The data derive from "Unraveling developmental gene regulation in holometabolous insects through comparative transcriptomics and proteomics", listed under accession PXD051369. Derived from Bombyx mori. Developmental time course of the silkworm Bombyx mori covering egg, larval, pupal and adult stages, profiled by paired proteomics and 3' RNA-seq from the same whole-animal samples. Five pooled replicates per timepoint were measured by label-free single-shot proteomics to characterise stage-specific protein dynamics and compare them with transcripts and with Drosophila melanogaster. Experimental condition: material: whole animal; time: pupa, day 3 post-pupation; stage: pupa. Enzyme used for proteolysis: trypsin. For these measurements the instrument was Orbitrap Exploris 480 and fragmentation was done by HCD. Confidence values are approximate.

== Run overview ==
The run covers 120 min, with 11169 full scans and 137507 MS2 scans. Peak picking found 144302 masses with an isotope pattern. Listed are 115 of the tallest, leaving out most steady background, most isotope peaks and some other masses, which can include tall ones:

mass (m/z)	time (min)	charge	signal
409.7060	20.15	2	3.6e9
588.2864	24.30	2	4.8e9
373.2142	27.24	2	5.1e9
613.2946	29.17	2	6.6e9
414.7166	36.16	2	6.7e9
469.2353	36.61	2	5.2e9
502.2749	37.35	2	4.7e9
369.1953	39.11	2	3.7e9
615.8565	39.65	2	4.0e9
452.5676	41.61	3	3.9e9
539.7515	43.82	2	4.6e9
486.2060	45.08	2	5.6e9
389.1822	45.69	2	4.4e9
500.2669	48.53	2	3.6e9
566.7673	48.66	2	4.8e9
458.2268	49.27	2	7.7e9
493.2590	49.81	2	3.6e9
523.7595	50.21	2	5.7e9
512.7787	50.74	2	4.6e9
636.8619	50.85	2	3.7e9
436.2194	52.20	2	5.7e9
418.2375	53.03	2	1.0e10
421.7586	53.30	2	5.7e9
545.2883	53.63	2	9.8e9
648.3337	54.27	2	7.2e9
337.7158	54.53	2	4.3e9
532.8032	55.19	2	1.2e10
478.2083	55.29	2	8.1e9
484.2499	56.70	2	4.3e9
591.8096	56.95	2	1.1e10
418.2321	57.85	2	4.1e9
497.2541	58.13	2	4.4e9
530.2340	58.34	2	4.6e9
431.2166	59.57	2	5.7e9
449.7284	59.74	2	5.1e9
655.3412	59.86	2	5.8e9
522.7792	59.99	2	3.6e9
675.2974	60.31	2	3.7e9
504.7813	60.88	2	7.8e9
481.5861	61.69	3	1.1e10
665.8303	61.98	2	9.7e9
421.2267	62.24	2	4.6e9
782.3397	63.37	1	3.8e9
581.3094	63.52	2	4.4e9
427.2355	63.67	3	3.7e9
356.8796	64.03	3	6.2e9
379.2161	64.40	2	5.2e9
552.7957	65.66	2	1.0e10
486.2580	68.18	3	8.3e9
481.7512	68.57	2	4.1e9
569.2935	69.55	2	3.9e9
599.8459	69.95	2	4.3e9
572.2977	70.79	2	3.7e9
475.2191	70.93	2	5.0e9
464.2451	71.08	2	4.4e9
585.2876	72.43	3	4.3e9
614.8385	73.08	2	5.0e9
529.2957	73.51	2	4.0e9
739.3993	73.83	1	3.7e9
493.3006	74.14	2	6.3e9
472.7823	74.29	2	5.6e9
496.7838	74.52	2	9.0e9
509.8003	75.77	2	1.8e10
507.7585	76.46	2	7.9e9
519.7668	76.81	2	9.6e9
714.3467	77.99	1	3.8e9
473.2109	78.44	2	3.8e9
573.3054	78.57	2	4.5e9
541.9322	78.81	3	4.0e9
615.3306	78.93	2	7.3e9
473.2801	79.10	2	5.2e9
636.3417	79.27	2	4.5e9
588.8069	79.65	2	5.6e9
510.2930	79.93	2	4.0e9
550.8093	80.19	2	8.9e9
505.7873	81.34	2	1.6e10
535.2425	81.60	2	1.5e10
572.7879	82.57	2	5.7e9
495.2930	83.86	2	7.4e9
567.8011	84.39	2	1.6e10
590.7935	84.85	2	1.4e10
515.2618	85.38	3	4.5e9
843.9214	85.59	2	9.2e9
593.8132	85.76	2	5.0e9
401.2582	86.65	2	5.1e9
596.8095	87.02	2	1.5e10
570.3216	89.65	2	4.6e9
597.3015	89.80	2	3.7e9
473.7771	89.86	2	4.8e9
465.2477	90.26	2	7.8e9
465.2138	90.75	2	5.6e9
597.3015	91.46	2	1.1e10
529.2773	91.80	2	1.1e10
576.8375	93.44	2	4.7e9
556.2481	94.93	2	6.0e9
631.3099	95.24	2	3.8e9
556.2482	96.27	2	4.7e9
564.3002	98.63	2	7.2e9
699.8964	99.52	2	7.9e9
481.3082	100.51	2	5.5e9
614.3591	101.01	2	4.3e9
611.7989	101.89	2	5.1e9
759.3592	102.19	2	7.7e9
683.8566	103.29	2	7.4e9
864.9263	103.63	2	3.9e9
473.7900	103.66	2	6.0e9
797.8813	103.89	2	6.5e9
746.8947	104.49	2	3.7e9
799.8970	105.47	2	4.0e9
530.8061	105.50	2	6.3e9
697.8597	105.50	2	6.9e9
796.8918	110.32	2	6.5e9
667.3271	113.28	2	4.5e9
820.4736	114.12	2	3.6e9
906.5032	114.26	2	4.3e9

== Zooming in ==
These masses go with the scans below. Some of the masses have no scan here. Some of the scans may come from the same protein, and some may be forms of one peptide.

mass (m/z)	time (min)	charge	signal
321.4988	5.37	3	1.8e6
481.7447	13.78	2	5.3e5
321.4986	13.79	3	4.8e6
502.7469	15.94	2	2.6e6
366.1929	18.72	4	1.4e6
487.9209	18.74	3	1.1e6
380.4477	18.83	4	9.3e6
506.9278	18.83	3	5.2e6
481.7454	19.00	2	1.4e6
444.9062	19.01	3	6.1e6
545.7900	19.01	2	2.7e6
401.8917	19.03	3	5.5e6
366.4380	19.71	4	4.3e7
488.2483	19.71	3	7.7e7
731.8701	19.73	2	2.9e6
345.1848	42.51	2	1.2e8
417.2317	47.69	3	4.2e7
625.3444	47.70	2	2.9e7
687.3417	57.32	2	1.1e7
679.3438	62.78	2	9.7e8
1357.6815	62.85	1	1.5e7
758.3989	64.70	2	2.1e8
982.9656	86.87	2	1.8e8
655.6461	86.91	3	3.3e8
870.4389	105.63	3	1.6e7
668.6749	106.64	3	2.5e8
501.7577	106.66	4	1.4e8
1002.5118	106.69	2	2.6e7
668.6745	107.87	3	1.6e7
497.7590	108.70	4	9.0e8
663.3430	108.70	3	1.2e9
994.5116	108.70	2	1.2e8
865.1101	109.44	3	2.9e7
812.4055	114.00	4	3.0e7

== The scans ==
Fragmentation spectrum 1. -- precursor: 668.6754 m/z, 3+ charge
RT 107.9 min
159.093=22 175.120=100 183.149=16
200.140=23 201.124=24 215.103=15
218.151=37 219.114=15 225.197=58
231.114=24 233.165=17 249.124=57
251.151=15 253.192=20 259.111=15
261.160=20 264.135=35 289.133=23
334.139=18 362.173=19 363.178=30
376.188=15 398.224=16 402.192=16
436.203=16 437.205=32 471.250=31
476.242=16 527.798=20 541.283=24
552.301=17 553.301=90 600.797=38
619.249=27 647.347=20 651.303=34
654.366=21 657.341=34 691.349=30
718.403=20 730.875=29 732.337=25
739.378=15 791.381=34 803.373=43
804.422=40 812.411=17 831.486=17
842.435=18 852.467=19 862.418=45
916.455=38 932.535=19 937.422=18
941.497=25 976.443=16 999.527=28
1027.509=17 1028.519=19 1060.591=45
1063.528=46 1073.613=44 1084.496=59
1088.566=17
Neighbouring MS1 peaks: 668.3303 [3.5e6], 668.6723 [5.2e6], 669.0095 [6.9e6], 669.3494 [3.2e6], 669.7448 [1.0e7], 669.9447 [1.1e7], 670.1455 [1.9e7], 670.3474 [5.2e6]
Interpreted peaks: {"y2-H2O": 200.140, "y2-NH3": 201.124, "y2": 218.151, "LFH internal": 398.224, "b7^2": 402.192, "y7^2": 471.250, "b10^2": 600.797, "b5": 619.249, "parent-CH4SO^3": 647.347, "b11^2": 657.341, "y5": 691.349, "b12^2": 730.875, "b6": 732.337, "b7-CH4SO": 739.378, "b7": 803.373, "b13^2": 812.411, "y14-NH3^2": 842.435, "b8-CH4SO": 852.467, "b8": 916.455, "y7": 941.497, "b9-CH4SO": 999.527, "b9": 1063.528, "y8": 1088.566}
Peptide call: M(ox)RDEAIALFHLFYYAK (99%)
From: a variant or close relative of Sex-specific storage-protein 2 (SP2, P20613)
Likely co-fragmented peptide: IPC(cam)AVLMGANIASEVAEEK/3 at m/z 668.01, with b5 541.283, b6 654.366, y7 791.381, y8 862.418, b10 1027.509

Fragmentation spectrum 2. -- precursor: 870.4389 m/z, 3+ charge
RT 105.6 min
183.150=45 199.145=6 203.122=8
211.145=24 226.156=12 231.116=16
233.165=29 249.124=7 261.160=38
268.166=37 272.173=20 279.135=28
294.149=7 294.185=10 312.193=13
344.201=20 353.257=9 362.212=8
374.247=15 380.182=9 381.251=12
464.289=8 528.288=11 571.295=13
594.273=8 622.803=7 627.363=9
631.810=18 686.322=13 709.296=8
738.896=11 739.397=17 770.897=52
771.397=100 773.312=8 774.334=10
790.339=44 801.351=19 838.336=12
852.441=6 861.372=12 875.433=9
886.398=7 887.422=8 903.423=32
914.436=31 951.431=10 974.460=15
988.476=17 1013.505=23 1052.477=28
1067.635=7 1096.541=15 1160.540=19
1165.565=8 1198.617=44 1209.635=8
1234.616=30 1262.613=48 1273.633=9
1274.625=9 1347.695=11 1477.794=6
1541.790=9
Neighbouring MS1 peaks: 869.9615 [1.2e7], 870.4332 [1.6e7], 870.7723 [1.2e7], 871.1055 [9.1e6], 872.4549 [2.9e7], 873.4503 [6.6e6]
Interpreted peaks: {"a2": 233.165, "b2": 261.160, "GIP internal": 268.166, "y2": 294.149, "PLT-H2O internal": 294.185, "PLT internal": 312.193, "b3": 374.247, "GIPL internal": 381.251, "y4": 594.273, "y10-H2O^2": 622.803, "y10^2": 631.810, "y5": 709.296, "y6": 838.336, "y7": 951.431, "y8-CH4SO": 988.476, "y8": 1052.477, "y9": 1165.565, "y10-CH4SO": 1198.617, "b11": 1234.616, "y10": 1262.613, "b12": 1347.695}
Peptide call: IFLAPKYDDNGIPLTLEDNWM(ox)K (99%)
From: a variant or close relative of Sex-specific storage-protein 2 (SP2, P20613)

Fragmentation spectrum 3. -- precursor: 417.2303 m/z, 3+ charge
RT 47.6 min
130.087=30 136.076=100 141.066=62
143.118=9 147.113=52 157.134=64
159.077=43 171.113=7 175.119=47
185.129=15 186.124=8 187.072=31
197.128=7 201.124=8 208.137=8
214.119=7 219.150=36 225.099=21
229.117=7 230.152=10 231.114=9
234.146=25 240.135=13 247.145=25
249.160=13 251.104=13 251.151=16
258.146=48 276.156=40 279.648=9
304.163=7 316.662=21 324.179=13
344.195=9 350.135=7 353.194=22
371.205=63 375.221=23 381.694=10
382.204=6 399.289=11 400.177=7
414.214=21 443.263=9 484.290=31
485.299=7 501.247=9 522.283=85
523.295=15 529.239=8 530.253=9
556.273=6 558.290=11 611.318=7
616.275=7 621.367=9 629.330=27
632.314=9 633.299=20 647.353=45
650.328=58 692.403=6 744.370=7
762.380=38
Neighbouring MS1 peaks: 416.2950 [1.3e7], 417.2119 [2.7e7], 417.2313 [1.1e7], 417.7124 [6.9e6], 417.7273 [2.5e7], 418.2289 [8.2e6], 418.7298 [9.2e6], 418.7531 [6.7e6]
Interpreted peaks: {"y1-NH3": 130.087, "y1": 147.113, "b2": 230.152, "y2-H2O": 258.146, "y2": 276.156, "b5^2": 279.648, "b3": 344.195, "y3": 375.221, "b4": 443.263, "b5": 558.290, "b6-H2O": 611.318, "y5": 621.367, "b6": 629.330, "y6": 692.403}
Peptide call: TKNVDAVFVEK (99%)
From: a variant or close relative of Sex-specific storage-protein 2 (SP2, P20613)

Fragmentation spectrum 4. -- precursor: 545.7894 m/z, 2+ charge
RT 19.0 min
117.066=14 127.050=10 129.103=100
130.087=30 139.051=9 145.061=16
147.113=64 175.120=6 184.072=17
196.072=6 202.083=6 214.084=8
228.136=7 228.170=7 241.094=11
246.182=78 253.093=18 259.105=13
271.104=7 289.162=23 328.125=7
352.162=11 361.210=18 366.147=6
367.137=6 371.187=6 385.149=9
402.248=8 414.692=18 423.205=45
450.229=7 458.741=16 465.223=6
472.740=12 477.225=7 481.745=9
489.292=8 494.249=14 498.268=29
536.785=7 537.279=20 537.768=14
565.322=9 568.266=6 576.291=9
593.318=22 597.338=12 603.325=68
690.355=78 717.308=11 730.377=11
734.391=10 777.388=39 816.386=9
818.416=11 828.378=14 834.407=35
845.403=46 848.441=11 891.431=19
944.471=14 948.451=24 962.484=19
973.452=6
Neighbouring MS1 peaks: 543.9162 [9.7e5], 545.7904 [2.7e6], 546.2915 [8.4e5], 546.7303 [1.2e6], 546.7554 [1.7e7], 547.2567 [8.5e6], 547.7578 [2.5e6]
Interpreted peaks: {"y1-H2O": 129.103, "y1-NH3": 130.087, "y1": 147.113, "y2-H2O": 228.170, "y2": 246.182, "HD internal": 253.093, "VHD internal": 352.162, "y3": 361.210, "b7-NH3^2": 414.692, "b7^2": 423.205, "NNHV internal": 465.223, "b8^2": 472.740, "b4-NH3": 477.225, "y8^2": 481.745, "b4": 494.249, "y4": 498.268, "parent-H2O^2": 536.785, "parent-NH3^2": 537.279, "a5": 565.322, "b5-NH3": 576.291, "b5": 593.318, "y5": 597.338, "b6": 730.377, "y6": 734.391, "b7-NH3": 828.378, "b7": 845.403, "y7": 848.441, "b8": 944.471, "y8": 962.484}
Peptide call: KNNHVHDVK (99%)
From: a variant or close relative of Sex-specific storage-protein 2 (SP2, P20613)

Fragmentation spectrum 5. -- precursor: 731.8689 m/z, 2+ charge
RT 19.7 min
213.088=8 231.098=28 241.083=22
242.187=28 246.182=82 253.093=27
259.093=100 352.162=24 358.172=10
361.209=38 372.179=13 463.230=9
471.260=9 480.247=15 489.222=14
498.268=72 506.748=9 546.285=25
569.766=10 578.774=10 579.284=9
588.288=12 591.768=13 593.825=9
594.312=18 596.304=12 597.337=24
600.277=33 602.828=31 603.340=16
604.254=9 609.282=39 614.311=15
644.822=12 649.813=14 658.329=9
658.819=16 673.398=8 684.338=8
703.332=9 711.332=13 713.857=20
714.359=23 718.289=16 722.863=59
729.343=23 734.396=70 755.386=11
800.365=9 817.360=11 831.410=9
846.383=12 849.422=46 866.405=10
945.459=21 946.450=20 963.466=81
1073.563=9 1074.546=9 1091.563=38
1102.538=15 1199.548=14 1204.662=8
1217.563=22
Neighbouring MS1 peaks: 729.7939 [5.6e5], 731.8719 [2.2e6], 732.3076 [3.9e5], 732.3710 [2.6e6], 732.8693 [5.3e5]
Relative to scan 4, the neutral mass is about 372.16 Da heavier. The peaks in common include scan 4's y2, y3, y4, y5 and y6. Moved by the same mass, divided by the ion's charge: that scan's b4 to 866.405 (b7 here), b6 to 1102.538 (b9 here), b7 to 1217.563 (b10 here), b7^2 to 609.282 (b10^2 here), b8^2 to 658.819 (b11^2 here).
Interpreted peaks: {"a2": 231.098, "b2-H2O": 241.083, "IK internal": 242.187, "y2": 246.182, "N(deam)H internal": 253.093, "b2": 259.093, "N(deam)HV internal": 352.162, "KNN(deam) internal": 358.172, "y3": 361.209, "b3": 372.179, "IKNN(deam) internal": 471.260, "N(deam)HVH internal": 489.222, "y4": 498.268, "y9^2": 546.285, "y10-H2O^2": 593.825, "y10-NH3^2": 594.312, "b5-H2O": 596.304, "y5": 597.337, "b10-H2O^2": 600.277, "y10^2": 602.828, "b10^2": 609.282, "b5": 614.311, "b11-H2O^2": 649.813, "b11^2": 658.819, "b6-H2O": 711.332, "parent-H2O^2": 722.863, "b6": 729.343, "y6": 734.396, "y7-H2O": 831.410, "y7": 849.422, "b7": 866.405, "y8-H2O": 945.459, "y8": 963.466, "y9": 1091.563, "b9": 1102.538, "b10-H2O": 1199.548, "b10": 1217.563}
Peptide call: EEIKNN(deam)HVHDVK (99%)
From: a variant or close relative of Sex-specific storage-protein 2 (SP2, P20613)

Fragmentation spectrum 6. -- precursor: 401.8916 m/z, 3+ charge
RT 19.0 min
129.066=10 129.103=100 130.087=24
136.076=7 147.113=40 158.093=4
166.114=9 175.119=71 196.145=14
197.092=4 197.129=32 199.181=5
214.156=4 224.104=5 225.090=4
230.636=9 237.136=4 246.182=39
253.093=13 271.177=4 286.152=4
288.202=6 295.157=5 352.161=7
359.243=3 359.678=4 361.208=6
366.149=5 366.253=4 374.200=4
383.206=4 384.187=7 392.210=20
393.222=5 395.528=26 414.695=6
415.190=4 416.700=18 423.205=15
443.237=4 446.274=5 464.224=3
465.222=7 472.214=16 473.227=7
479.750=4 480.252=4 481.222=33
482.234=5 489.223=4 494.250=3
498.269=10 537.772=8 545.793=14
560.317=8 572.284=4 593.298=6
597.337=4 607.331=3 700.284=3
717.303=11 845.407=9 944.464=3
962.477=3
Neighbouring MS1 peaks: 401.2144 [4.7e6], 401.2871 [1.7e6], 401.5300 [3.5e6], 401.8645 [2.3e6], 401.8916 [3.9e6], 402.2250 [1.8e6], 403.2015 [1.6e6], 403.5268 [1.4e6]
Against scan 4, this peptide measures about 113.09 Da heavier. The two peak together, so the shorter may have broken off the longer in the ion source. The peaks in common include scan 4's y1, y2, y3, y4, y5 and y8. Moved by the same mass, divided by the ion's charge: that scan's b4 to 607.331 (b5 here), b7^2 to 479.750 (b8^2 here).
Interpreted peaks: {"y1-H2O": 129.103, "y1-NH3": 130.087, "y1": 147.113, "y2": 246.182, "VHD internal": 352.161, "y3": 361.208, "NNHV internal": 465.222, "y8-NH3^2": 473.227, "b8^2": 479.750, "b8^2 13C": 480.252, "HVHD internal": 489.223, "KNNH internal": 494.250, "y4": 498.269, "y9^2": 545.793, "y5": 597.337, "b5": 607.331, "y8-H2O": 944.464, "y8": 962.477}
Peptide call: IKNNHVHDVK (99%)
From: a variant or close relative of Sex-specific storage-protein 2 (SP2, P20613)

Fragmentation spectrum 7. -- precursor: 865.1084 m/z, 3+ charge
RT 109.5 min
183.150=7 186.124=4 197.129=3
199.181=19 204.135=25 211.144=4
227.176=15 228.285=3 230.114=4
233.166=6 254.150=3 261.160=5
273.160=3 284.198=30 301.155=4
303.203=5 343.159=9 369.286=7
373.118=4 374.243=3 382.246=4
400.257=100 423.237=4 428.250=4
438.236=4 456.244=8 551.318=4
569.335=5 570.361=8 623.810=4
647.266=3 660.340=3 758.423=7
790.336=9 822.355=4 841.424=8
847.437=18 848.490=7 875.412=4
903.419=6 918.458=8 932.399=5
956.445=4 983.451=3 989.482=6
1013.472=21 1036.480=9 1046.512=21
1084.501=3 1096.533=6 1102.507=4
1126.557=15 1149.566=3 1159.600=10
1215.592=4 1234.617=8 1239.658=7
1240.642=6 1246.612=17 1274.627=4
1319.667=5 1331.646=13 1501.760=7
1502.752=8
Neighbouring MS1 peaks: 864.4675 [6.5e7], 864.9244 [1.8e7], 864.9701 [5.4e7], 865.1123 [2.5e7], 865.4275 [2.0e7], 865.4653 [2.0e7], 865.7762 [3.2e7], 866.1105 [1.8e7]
Against scan 2, the neutral mass is about 15.99 Da lighter. Shared peaks include that scan's b2, b3 and b11. Shifted by that mass, divided by the ion's charge: that scan's y6 to 822.355, y8 to 1036.480, y9 to 1149.566, y10 to 1246.612, y10^2 to 623.810.
Interpreted peaks: {"a2": 233.166, "b2": 261.160, "b3": 374.243, "y10^2": 623.810, "y6": 822.355, "y8": 1036.480, "b9-NH3": 1046.512, "y9": 1149.566, "b10-H2O": 1159.600, "b21-NH3^2": 1215.592, "b11": 1234.617, "y10": 1246.612}
Peptide call: IFLAPKYDDNGIPLTLEDNWMK (90%)
From: a variant or close relative of Sex-specific storage-protein 2 (SP2, P20613)
Likely co-fragmented peptide: ILGLGDLGAC(cam)GMGIPVGK/2 at m/z 864.47, with y2 204.135, b2 227.176, b3 284.198, y3 303.203, y4 400.257, b6 569.335, y6 570.361, y8 758.423, y9 918.458, y13 1274.627, y14 1331.646, y16 1501.760

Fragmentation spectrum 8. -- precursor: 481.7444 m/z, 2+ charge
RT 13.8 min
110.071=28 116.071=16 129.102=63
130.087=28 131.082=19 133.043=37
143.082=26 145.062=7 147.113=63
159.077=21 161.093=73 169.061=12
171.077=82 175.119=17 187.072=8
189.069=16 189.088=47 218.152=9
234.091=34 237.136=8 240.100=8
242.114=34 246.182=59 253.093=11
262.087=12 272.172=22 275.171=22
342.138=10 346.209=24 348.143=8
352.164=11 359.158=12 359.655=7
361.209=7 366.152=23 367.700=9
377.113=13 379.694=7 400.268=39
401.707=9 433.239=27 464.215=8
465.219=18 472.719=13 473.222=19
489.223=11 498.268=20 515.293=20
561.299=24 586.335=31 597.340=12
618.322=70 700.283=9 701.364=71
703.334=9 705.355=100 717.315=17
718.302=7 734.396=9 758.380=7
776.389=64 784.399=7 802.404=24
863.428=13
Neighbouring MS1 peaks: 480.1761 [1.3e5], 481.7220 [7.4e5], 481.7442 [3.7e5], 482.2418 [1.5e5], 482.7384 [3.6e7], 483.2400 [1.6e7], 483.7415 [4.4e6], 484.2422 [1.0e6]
Compared with scan 4, the neutral mass is about 128.09 Da lighter. The peaks in common include that scan's y1, y2, y3, y4, y5 and y6. Shifted by that mass, divided by the ion's charge: that scan's b4 to 366.152 (b3 here), b5 to 465.219 (b4 here), b7 to 717.315 (b6 here), b7^2 to 359.158 (b6^2 here).
Interpreted peaks: {"imm H": 110.071, "y1-H2O": 129.102, "y1-NH3": 130.087, "y1": 147.113, "y2": 246.182, "b3-H2O": 348.143, "VHD internal": 352.164, "b6^2": 359.158, "y3": 361.209, "b3": 366.152, "y6^2": 367.700, "b4": 465.219, "HVHD internal": 489.223, "y4": 498.268, "y5": 597.340, "b6-NH3": 700.283, "b6": 717.315, "y6": 734.396}
Peptide call: NNHVHDVK (99%)
From: a variant or close relative of Sex-specific storage-protein 2 (SP2, P20613)
Likely co-fragmented peptide: C(cam)TDADKPR/2 at m/z 481.72, with y1 175.119, b2 262.087, y2 272.172, b3 377.113, y3 400.268, y4 515.293, y5 586.335, y7 802.404

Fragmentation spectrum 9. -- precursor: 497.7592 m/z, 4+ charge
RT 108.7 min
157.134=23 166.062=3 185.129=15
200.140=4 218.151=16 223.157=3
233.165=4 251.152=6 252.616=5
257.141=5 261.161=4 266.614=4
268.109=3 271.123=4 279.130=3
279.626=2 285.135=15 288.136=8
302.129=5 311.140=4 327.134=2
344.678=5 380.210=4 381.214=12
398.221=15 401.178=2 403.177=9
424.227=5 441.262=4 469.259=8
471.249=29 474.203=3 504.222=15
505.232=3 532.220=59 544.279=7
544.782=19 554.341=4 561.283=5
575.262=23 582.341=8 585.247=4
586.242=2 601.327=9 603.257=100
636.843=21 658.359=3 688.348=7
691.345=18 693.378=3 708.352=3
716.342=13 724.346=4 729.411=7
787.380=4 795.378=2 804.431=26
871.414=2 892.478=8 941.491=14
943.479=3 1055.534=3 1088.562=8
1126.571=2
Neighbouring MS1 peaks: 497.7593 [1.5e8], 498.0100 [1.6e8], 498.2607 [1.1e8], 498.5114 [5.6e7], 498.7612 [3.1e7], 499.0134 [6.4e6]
Relative to scan 1, this peptide measures about 16.00 Da lighter. Recurring here: scan 1's y2, y5, y7, y7^2 and y8. Moved by the same mass: that scan's b5 to 603.257, b6 to 716.342, b7 to 787.380.
Interpreted peaks: {"AI-CO internal": 157.134, "AI internal": 185.129, "y2-H2O": 200.140, "y2": 218.151, "HL-CO internal": 223.157, "LF-CO internal": 233.165, "HL internal": 251.152, "FH-CO internal": 257.141, "LF internal": 261.161, "b4^2": 266.614, "b2-NH3": 271.123, "FH internal": 285.135, "b5^2": 302.129, "FY internal": 311.140, "YY internal": 327.134, "y3": 381.214, "LFH internal": 398.221, "RDE internal": 401.178, "b3": 403.177, "LFY internal": 424.227, "ALFH internal": 469.259, "y7^2": 471.249, "FYY internal": 474.203, "a4": 504.222, "b4": 532.220, "y4": 544.279, "y8^2": 544.782, "HLFY internal": 561.283, "a5": 575.262, "b5-H2O": 585.247, "y9^2": 601.327, "b5": 603.257, "y10^2": 636.843, "a6": 688.348, "y5": 691.345, "b6": 716.342, "b7": 787.380, "y6": 804.431, "y7": 941.491, "y8": 1088.562}
Peptide call: MRDEAIALFHLFYYAK (99%)
From: a variant or close relative of Sex-specific storage-protein 2 (SP2, P20613)

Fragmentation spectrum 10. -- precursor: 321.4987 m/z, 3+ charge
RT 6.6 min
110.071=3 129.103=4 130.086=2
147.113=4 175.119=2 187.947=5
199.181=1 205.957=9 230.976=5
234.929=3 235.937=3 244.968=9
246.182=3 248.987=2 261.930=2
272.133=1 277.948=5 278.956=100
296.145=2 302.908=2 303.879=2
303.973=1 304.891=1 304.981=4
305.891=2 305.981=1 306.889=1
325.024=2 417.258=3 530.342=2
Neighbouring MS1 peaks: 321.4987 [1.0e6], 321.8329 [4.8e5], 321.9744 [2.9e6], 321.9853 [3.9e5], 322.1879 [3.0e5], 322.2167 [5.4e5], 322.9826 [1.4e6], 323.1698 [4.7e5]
Interpreted peaks: {"imm H": 110.071, "y1-H2O": 129.103, "y1-NH3": 130.086, "y1": 147.113, "y2": 246.182}
Peptide call: NNHVHDVK (90%)
From: a variant or close relative of Sex-specific storage-protein 2 (SP2, P20613)

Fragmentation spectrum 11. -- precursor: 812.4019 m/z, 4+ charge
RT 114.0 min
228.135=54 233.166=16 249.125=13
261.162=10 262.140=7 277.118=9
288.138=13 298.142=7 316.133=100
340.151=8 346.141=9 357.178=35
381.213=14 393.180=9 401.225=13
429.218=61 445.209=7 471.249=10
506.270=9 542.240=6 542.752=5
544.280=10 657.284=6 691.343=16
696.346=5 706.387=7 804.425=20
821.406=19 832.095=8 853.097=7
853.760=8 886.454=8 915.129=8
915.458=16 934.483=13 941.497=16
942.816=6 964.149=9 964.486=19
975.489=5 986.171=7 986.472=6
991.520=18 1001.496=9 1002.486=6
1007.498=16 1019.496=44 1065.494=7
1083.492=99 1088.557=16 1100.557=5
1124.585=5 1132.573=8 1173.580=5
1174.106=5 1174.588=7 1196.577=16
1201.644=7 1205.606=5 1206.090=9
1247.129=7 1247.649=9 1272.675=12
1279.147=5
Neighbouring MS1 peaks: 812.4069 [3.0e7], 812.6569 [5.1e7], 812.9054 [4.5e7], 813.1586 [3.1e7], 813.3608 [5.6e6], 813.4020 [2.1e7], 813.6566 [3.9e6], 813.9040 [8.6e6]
Against scan 1, this peptide measures about 1242.57 Da heavier. Shared peaks include scan 1's y5, y7, y7^2 and y8.
Interpreted peaks: {"b2": 228.135, "b3-NH3": 340.151, "b3": 357.178, "y3": 381.213, "y9^3": 401.225, "y7^2": 471.249, "y4": 544.280, "y5": 691.343, "y6": 804.425, "y20^3": 853.097, "y22^3": 915.129, "y22^3 13C": 915.458, "y7": 941.497, "y23^3": 964.149, "y23^3 13C": 964.486, "y16^2": 1002.486, "y8": 1088.557, "y19-H2O^2": 1196.577, "y9": 1201.644, "y19^2": 1205.606, "y20-CH4SO^2": 1247.129, "y10": 1272.675, "y20^2": 1279.147}
Peptide call: NLEFSVFYDKM(ox)RDEAIALFHLFYYAK (90%)
From: a variant or close relative of Sex-specific storage-protein 2 (SP2, P20613)

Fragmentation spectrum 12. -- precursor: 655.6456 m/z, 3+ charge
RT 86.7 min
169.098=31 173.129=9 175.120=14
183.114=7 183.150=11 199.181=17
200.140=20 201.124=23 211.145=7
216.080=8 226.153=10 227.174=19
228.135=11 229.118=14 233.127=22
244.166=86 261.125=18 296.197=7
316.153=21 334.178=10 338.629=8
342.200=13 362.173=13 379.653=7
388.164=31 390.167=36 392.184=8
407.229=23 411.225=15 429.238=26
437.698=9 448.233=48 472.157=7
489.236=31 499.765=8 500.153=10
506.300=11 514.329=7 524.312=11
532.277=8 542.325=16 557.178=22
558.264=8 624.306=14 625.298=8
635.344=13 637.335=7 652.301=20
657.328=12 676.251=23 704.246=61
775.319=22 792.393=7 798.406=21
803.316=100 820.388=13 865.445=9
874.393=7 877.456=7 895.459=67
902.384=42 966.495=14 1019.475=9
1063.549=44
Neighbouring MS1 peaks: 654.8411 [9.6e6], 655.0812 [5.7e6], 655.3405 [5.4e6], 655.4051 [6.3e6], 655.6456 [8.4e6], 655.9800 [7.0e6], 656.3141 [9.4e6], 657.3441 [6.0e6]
Interpreted peaks: {"PA internal": 169.098, "EV-CO internal": 201.124, "y2-H2O": 226.153, "EV internal": 229.118, "PY-CO internal": 233.127, "y2": 244.166, "PY internal": 261.125, "VVP internal": 296.197, "PYE internal": 390.167, "YEV internal": 392.184, "y3": 407.229, "y7^2": 448.233, "PYEV internal": 489.236, "b4": 500.153, "y4": 506.300, "y9^2": 532.277, "b5": 557.178, "y5": 635.344, "PYEVY internal": 652.301, "PAPYEV internal": 657.328, "a6": 676.251, "b6": 704.246, "a7": 775.319, "y6": 798.406, "b7": 803.316, "a8": 874.393, "y7-H2O": 877.456, "y7": 895.459, "b8": 902.384, "y8": 966.495, "y9": 1063.549}
Peptide call: SDC(cam)HGFVVPAPYEVYPK (99%)
From: a variant or close relative of Sex-specific storage-protein 2 (SP2, P20613)

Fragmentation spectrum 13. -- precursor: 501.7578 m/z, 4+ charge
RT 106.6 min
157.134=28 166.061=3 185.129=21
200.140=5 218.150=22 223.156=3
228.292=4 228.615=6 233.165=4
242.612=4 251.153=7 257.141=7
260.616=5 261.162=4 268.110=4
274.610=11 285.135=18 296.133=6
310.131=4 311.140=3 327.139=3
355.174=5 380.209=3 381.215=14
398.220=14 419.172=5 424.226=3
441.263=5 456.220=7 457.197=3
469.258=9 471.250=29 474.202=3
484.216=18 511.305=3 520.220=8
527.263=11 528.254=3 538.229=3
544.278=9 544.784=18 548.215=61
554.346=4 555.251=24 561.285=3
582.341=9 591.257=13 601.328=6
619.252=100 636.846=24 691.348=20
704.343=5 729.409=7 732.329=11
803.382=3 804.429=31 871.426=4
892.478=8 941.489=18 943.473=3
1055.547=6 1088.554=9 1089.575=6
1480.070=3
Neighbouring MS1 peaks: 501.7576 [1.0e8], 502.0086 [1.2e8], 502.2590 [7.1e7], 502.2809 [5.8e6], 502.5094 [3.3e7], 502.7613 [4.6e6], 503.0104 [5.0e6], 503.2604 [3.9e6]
Same neutral mass as scan 1, at another charge. The peaks in common include scan 1's b5, b6, b7, y2, y5, y7, y7^2 and y8.
Interpreted peaks: {"AI-CO internal": 157.134, "AI internal": 185.129, "y2-H2O": 200.140, "y2": 218.150, "HL-CO internal": 223.156, "LF-CO internal": 233.165, "HL internal": 251.153, "FH-CO internal": 257.141, "LF internal": 261.162, "b4^2": 274.610, "FH internal": 285.135, "b5^2": 310.131, "FY internal": 311.140, "b3-CH4SO": 355.174, "y3": 381.215, "LFH internal": 398.220, "b3": 419.172, "LFY internal": 424.226, "ALFH internal": 469.258, "y7^2": 471.250, "FYY internal": 474.202, "b4-CH4SO": 484.216, "LFHL internal": 511.305, "a4": 520.220, "y4": 544.278, "y8^2": 544.784, "b4": 548.215, "b5-CH4SO": 555.251, "HLFY internal": 561.285, "a5": 591.257, "y9^2": 601.328, "b5": 619.252, "y10^2": 636.846, "y5": 691.348, "a6": 704.343, "b6": 732.329, "b7": 803.382, "y6": 804.429, "y7": 941.489, "y8": 1088.554}
Peptide call: M(ox)RDEAIALFHLFYYAK (99%)
From: a variant or close relative of Sex-specific storage-protein 2 (SP2, P20613)

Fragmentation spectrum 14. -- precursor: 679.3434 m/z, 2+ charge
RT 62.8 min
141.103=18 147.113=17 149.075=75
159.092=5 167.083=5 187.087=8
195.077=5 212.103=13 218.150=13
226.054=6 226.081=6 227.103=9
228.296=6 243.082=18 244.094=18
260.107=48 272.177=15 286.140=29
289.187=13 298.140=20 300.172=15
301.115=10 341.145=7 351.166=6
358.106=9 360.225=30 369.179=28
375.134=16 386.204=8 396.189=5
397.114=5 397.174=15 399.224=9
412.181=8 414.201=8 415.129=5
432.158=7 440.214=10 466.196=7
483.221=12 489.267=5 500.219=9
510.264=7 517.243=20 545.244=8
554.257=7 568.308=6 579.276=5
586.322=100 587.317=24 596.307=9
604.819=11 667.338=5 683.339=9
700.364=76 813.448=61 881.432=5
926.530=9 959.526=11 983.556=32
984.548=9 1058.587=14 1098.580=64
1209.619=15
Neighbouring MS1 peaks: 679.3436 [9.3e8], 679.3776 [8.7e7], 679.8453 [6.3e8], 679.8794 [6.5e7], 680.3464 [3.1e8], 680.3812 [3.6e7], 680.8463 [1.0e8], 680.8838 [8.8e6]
Interpreted peaks: {"y1": 147.113, "NP internal": 212.103, "y2": 218.150, "PE internal": 227.103, "b2-NH3": 243.082, "QD internal": 244.094, "b2": 260.107, "DGL internal": 286.140, "y3": 289.187, "PEA internal": 298.140, "QDG internal": 301.115, "NPE internal": 341.145, "b3-NH3": 358.106, "y4": 360.225, "PEAA internal": 369.179, "b3": 375.134, "DGLI internal": 399.224, "NPEA internal": 412.181, "QDGL internal": 414.201, "b4-NH3": 415.129, "b4": 432.158, "PEAAA internal": 440.214, "y5": 489.267, "a5": 517.243, "b5": 545.244, "y6-H2O": 568.308, "y6": 586.322, "y12-H2O^2": 604.819, "y7-NH3": 683.339, "y7": 700.364, "y8": 813.448, "y9": 926.530, "y10": 983.556, "y11": 1098.580, "y12-NH3": 1209.619}
Peptide call: MQDGLINPEAAAK (99%)
From: a variant or close relative of Sex-specific storage-protein 2 (SP2, P20613)

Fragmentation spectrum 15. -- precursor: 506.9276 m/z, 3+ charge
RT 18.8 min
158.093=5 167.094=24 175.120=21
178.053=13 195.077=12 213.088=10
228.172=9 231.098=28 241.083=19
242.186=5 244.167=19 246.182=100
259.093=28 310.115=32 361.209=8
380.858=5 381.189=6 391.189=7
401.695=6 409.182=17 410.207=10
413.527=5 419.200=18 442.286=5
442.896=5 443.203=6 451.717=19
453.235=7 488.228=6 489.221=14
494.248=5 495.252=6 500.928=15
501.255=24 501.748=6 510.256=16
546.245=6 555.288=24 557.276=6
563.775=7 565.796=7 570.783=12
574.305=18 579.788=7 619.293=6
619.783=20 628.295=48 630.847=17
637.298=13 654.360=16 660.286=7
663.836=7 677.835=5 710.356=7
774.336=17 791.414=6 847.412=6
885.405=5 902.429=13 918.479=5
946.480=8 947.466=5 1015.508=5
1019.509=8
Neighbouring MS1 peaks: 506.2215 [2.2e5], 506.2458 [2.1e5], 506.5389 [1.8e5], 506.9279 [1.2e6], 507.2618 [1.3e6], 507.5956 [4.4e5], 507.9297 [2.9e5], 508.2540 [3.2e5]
Compared with scan 5, this peptide measures about 56.04 Da heavier. Shared peaks include scan 5's b2, y2 and y3. Moved by the same mass, divided by the ion's charge: that scan's b10^2 to 637.298, y8 to 1019.509, y9^2 to 574.305, y10^2 to 630.847.
Interpreted peaks: {"y2-H2O": 228.172, "a2": 231.098, "b2-H2O": 241.083, "IK internal": 242.186, "y2": 246.182, "b2": 259.093, "H(cam)D internal": 310.115, "y3": 361.209, "VH(cam)D internal": 409.182, "y7^2": 453.235, "KNNH internal": 494.248, "parent-H2O^3": 500.928, "parent-NH3^3": 501.255, "y8-NH3^2": 501.748, "y8^2": 510.256, "HVH(cam)D internal": 546.245, "y4": 555.288, "y9-NH3^2": 565.796, "b9-H2O^2": 570.783, "y9^2": 574.305, "b9^2": 579.788, "b10-H2O^2": 628.295, "y10^2": 630.847, "b10^2": 637.298, "y5": 654.360, "b11-H2O^2": 677.835, "b6-H2O": 710.356, "y6": 791.414, "b7-H2O": 847.412, "b8-H2O": 946.480, "b8-NH3": 947.466, "y8": 1019.509}
Peptide call: EEIKNNHVH(cam)DVK (90%)
From: a variant or close relative of Sex-specific storage-protein 2 (SP2, P20613)

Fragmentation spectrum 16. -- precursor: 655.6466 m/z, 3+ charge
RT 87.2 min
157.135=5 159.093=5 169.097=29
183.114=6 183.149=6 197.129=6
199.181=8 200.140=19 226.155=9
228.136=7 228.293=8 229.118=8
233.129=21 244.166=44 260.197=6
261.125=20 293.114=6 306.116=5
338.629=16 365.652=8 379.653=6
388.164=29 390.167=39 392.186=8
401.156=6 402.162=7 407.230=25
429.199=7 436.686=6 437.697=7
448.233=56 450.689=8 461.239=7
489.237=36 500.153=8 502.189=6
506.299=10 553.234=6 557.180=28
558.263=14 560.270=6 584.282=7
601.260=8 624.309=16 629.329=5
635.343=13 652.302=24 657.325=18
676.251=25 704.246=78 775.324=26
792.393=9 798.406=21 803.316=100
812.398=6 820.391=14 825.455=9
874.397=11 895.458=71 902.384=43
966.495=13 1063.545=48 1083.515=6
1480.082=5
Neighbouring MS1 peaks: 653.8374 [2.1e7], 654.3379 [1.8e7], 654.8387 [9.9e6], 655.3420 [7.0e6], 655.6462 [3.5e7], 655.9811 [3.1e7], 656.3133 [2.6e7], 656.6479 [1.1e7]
The same precursor as scan 12. Recurring here: that scan's y3, y4, y5, y6, y7, y7^2, y8 and y9.
Interpreted peaks: {"PA internal": 169.097, "VP internal": 197.129, "y2-H2O": 226.155, "EV internal": 229.118, "PY-CO internal": 233.129, "y2": 244.166, "PY internal": 261.125, "YE internal": 293.114, "PYE internal": 390.167, "b7^2": 402.162, "y3": 407.230, "y7^2": 448.233, "PYEV internal": 489.237, "b4": 500.153, "C(cam)HGF internal": 502.189, "y4": 506.299, "b5": 557.180, "y5": 635.343, "PYEVY internal": 652.302, "PAPYEV internal": 657.325, "a6": 676.251, "b6": 704.246, "a7": 775.324, "y6": 798.406, "b7": 803.316, "y7": 895.458, "b8": 902.384, "y8": 966.495, "y9": 1063.545}
Peptide call: SDC(cam)HGFVVPAPYEVYPK (99%)
From: a variant or close relative of Sex-specific storage-protein 2 (SP2, P20613)

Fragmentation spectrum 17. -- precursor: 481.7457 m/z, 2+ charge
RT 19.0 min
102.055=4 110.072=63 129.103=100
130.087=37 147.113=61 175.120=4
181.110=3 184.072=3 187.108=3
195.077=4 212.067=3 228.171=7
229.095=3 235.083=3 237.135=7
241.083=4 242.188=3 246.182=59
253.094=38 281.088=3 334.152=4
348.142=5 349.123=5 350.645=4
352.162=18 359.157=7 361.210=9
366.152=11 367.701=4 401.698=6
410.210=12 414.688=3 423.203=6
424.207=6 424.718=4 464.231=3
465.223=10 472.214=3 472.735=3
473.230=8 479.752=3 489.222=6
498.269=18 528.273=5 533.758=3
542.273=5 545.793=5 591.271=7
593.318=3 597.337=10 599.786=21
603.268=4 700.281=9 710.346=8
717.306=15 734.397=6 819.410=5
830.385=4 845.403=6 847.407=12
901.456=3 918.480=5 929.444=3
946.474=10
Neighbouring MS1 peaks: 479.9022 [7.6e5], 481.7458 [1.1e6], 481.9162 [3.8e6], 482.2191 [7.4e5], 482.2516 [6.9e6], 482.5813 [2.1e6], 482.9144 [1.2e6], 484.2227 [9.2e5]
The same precursor as scan 8, but 5 min later. Recurring here: scan 8's b6^2, y1, y2, y3, y4, y5, y6 and y6^2.
Interpreted peaks: {"imm H": 110.072, "y1-H2O": 129.103, "y1-NH3": 130.087, "y1": 147.113, "b2-NH3": 212.067, "y2-H2O": 228.171, "b2": 229.095, "HV internal": 237.135, "y2": 246.182, "HD internal": 253.094, "b3-H2O": 348.142, "b3-NH3": 349.123, "b6-NH3^2": 350.645, "VHD internal": 352.162, "b6^2": 359.157, "y3": 361.210, "b3": 366.152, "y6^2": 367.701, "y7^2": 424.718, "b4": 465.223, "parent-H2O^2": 472.735, "parent-NH3^2": 473.230, "HVHD internal": 489.222, "y4": 498.269, "y5": 597.337, "b6-NH3": 700.281, "b6": 717.306, "y6": 734.397}
Peptide call: NNHVHDVK (99%)
From: a variant or close relative of Sex-specific storage-protein 2 (SP2, P20613)

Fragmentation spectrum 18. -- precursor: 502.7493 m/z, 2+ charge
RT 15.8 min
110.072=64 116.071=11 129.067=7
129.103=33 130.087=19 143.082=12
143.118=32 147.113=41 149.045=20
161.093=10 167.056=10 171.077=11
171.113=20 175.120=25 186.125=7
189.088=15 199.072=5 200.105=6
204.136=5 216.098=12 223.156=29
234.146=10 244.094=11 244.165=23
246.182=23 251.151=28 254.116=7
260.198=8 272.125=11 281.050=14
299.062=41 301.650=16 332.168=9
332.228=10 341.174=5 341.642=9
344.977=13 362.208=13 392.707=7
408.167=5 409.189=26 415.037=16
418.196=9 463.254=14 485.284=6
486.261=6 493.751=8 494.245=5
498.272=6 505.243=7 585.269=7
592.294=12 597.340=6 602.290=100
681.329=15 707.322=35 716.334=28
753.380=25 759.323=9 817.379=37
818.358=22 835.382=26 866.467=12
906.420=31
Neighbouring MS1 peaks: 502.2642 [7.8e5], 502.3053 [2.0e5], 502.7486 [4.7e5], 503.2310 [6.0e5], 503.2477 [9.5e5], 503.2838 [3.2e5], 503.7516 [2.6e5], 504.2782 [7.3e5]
Interpreted peaks: {"imm H": 110.072, "a1": 129.067, "y1-H2O": 129.103, "y1-NH3": 130.087, "y1": 147.113, "y2": 246.182, "b4^2": 254.116, "b3": 408.167, "parent-H2O^2": 493.751, "parent-NH3^2": 494.245, "y4": 498.272, "y5": 597.340, "b6": 759.323}
Peptide call: (ac)-NNHVHDVK (25%)
From: a variant or close relative of Sex-specific storage-protein 2 (SP2, P20613), if the peptide is right

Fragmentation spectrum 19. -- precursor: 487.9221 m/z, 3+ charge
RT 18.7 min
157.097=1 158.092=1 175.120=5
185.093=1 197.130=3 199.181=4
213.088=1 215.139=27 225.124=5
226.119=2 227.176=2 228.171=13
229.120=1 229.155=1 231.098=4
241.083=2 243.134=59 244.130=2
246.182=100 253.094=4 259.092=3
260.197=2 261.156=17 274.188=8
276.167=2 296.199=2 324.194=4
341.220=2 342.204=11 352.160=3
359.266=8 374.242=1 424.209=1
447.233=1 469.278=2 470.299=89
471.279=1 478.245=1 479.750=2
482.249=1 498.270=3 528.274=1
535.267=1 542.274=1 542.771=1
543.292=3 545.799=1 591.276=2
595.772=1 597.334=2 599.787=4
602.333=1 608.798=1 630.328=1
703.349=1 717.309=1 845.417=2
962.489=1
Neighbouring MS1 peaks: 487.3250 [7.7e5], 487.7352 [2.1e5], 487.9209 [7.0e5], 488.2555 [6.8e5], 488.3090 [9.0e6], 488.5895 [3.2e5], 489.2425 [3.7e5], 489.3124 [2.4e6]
Against scan 15, the neutral mass is about 57.02 Da lighter. Shared peaks include that scan's b2 and y2. Shifted by that mass, divided by the ion's charge: that scan's b10^2 to 608.798, y4 to 498.270, y5 to 597.334, y8 to 962.489, y9^2 to 545.799.
Interpreted peaks: {"y2-H2O": 228.171, "y2-NH3": 229.155, "a2": 231.098, "b2-H2O": 241.083, "y2": 246.182, "b2": 259.092, "VHD internal": 352.160, "b7-H2O^2": 424.209, "parent-NH3^3": 482.249, "y4": 498.270, "b9-H2O^2": 542.274, "b9-NH3^2": 542.771, "y9^2": 545.799, "y5": 597.334, "b10-H2O^2": 599.787, "y10^2": 602.333, "b10^2": 608.798, "y8": 962.489}
Peptide call: EEIKNNHVHDVK (99%)
From: a variant or close relative of Sex-specific storage-protein 2 (SP2, P20613)

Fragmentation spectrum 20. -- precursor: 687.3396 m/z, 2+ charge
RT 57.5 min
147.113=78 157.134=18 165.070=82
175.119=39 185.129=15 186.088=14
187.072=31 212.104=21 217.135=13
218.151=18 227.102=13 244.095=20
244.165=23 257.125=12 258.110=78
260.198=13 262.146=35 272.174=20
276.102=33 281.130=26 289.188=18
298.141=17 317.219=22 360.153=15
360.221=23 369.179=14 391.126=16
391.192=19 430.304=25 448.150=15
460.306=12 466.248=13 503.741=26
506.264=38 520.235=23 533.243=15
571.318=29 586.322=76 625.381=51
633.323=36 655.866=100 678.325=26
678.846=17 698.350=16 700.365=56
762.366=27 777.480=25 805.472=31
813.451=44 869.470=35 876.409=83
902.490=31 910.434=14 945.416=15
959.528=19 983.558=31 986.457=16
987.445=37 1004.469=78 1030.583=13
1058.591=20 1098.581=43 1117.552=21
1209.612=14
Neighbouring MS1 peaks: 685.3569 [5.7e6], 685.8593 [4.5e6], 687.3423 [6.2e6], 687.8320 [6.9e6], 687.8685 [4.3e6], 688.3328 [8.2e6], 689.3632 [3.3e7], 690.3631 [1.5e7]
Compared with scan 14, this peptide measures about 15.99 Da heavier. Recurring here: that scan's y2, y3, y4, y6, y7, y8, y10 and y11. Moved by the same mass: that scan's b2 to 276.102, b3 to 391.126, b4 to 448.150.
Interpreted peaks: {"y1": 147.113, "b2-CH4SO": 212.104, "y2": 218.151, "b2": 276.102, "y3": 289.188, "PEA internal": 298.141, "y4": 360.221, "PEAA internal": 369.179, "b3": 391.126, "b4": 448.150, "y6": 586.322, "y7": 700.365, "y8": 813.451, "y10": 983.558, "y11": 1098.581, "y12-NH3": 1209.612}
Peptide call: M(ox)QDGLINPEAAAK (99%)
From: a variant or close relative of Sex-specific storage-protein 2 (SP2, P20613)

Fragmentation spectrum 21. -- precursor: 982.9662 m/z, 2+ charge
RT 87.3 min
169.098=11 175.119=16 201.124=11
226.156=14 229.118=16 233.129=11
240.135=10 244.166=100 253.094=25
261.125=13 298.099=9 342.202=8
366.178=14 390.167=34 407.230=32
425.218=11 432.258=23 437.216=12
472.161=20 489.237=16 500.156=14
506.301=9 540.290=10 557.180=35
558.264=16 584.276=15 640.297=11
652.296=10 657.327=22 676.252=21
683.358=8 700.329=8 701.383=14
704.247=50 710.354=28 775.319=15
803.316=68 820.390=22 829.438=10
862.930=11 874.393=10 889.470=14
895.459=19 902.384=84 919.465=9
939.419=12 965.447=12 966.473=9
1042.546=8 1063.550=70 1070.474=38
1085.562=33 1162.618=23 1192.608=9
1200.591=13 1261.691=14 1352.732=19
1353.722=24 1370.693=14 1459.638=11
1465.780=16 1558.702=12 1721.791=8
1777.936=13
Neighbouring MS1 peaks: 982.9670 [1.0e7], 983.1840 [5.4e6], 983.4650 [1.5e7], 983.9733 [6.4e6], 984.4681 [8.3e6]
The same neutral mass as scan 16, in a different charge state and at about the same time. Recurring here: scan 16's b6, b7, b8, y2, y3, y4, y7 and y9.
Interpreted peaks: {"PA internal": 169.098, "EV-CO internal": 201.124, "y2-H2O": 226.156, "EV internal": 229.118, "PY-CO internal": 233.129, "y2": 244.166, "PY internal": 261.125, "C(cam)H internal": 298.099, "PYE internal": 390.167, "y3": 407.230, "a4": 472.161, "PYEV internal": 489.237, "b4": 500.156, "y4": 506.301, "b5": 557.180, "PYEVY internal": 652.296, "PAPYEV internal": 657.327, "a6": 676.252, "b6": 704.247, "a7": 775.319, "b7": 803.316, "a8": 874.393, "y7": 895.459, "b8": 902.384, "y9": 1063.550, "b10": 1070.474, "y10": 1162.618, "y11": 1261.691, "b13": 1459.638, "y13": 1465.780, "b14": 1558.702}
Peptide call: SDC(cam)HGFVVPAPYEVYPK (99%)
From: a variant or close relative of Sex-specific storage-protein 2 (SP2, P20613)

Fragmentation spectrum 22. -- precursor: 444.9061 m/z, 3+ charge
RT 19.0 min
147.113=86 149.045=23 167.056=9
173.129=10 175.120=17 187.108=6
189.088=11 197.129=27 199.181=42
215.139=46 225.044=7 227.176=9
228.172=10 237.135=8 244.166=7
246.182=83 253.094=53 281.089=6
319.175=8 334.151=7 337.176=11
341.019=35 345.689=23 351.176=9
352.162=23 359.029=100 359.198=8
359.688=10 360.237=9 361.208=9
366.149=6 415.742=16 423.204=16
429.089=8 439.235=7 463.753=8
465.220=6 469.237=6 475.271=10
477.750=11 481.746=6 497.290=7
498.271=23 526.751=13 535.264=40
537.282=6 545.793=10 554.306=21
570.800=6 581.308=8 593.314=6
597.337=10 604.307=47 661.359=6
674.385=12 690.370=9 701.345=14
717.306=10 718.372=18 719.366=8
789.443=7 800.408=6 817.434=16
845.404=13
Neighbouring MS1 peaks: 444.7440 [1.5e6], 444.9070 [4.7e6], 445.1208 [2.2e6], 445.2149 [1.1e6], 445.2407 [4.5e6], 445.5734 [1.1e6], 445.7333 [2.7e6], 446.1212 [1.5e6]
Against scan 6, the neutral mass is about 129.04 Da heavier. The two peak together, so the shorter may have broken off the longer in the ion source. Recurring here: scan 6's y1, y2, y3, y4, y5 and y9^2.
Interpreted peaks: {"y1": 147.113, "a2": 215.139, "y2-H2O": 228.172, "y2": 246.182, "NHV internal": 351.176, "VHD internal": 352.162, "b6-H2O^2": 359.688, "y3": 361.208, "parent-NH3^3": 439.235, "NNHV internal": 465.220, "b8-H2O^2": 477.750, "y8^2": 481.746, "y4": 498.271, "b9-H2O^2": 535.264, "y9-NH3^2": 537.282, "y9^2": 545.793, "b5-H2O": 581.308, "y5": 597.337, "b6-H2O": 718.372, "b7-H2O": 817.434}
Peptide call: EIKNNHVHDVK (99%)
From: a variant or close relative of Sex-specific storage-protein 2 (SP2, P20613)

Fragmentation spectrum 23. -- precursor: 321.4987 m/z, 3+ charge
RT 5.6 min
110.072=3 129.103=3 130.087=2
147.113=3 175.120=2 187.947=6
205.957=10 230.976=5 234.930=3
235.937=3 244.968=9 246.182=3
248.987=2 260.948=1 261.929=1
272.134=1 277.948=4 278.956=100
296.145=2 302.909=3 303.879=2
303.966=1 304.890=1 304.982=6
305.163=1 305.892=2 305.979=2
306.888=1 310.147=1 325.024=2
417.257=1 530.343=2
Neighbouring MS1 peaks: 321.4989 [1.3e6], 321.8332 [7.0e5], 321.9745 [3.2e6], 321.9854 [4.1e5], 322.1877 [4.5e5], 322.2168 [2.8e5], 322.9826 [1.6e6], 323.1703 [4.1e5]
Interpreted peaks: {"imm H": 110.072, "y1-H2O": 129.103, "y1-NH3": 130.087, "y1": 147.113, "y2": 246.182}
Peptide call: NNHVHDVK (90%)
From: a variant or close relative of Sex-specific storage-protein 2 (SP2, P20613)

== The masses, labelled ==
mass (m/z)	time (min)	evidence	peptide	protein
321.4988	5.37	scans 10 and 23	NNHVHDVK	a variant or close relative of SP2
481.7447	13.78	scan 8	NNHVHDVK	a variant or close relative of SP2
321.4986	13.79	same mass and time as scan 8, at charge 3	NNHVHDVK	a variant or close relative of SP2
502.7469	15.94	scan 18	(ac)-NNHVHDVK (only a guess)	a variant or close relative of SP2, if the peptide is right
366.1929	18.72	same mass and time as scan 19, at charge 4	EEIKNNHVHDVK	a variant or close relative of SP2
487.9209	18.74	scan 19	EEIKNNHVHDVK	a variant or close relative of SP2
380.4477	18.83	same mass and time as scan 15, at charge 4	EEIKNNHVH(cam)DVK	a variant or close relative of SP2
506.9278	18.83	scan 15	EEIKNNHVH(cam)DVK	a variant or close relative of SP2
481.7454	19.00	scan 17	NNHVHDVK	a variant or close relative of SP2
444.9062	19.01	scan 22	EIKNNHVHDVK	a variant or close relative of SP2
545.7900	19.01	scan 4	KNNHVHDVK	a variant or close relative of SP2
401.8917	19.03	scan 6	IKNNHVHDVK	a variant or close relative of SP2
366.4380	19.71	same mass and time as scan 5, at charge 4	EEIKNN(deam)HVHDVK	a variant or close relative of SP2
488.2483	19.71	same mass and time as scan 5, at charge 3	EEIKNN(deam)HVHDVK	a variant or close relative of SP2
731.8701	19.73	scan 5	EEIKNN(deam)HVHDVK	a variant or close relative of SP2
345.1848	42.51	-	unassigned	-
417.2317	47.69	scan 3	TKNVDAVFVEK	a variant or close relative of SP2
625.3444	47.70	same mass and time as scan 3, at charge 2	TKNVDAVFVEK	a variant or close relative of SP2
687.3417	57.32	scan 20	M(ox)QDGLINPEAAAK	a variant or close relative of SP2
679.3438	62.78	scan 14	MQDGLINPEAAAK	a variant or close relative of SP2
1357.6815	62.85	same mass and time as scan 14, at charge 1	MQDGLINPEAAAK	a variant or close relative of SP2
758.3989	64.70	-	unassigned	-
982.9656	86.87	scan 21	SDC(cam)HGFVVPAPYEVYPK	a variant or close relative of SP2
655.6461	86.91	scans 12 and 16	SDC(cam)HGFVVPAPYEVYPK	a variant or close relative of SP2
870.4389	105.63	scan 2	IFLAPKYDDNGIPLTLEDNWM(ox)K	a variant or close relative of SP2
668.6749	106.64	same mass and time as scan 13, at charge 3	M(ox)RDEAIALFHLFYYAK	a variant or close relative of SP2
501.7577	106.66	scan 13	M(ox)RDEAIALFHLFYYAK	a variant or close relative of SP2
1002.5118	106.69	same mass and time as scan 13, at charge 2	M(ox)RDEAIALFHLFYYAK	a variant or close relative of SP2
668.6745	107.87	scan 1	M(ox)RDEAIALFHLFYYAK	a variant or close relative of SP2
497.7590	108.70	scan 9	MRDEAIALFHLFYYAK	a variant or close relative of SP2
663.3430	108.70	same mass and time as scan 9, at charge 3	MRDEAIALFHLFYYAK	a variant or close relative of SP2
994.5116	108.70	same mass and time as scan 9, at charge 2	MRDEAIALFHLFYYAK	a variant or close relative of SP2
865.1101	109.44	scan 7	IFLAPKYDDNGIPLTLEDNWMK	a variant or close relative of SP2
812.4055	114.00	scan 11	NLEFSVFYDKM(ox)RDEAIALFHLFYYAK	a variant or close relative of SP2

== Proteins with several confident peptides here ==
- Scans 1, 2, 3, 4, 5, 6, 7, 8, 9, 10, 11, 12, 13, 14, 15, 16, 17, 19, 20, 21, 22 and 23: 11 peptides of Sex-specific storage-protein 2 (SP2, P20613) or of its close relatives. Scan 18 may belong here too.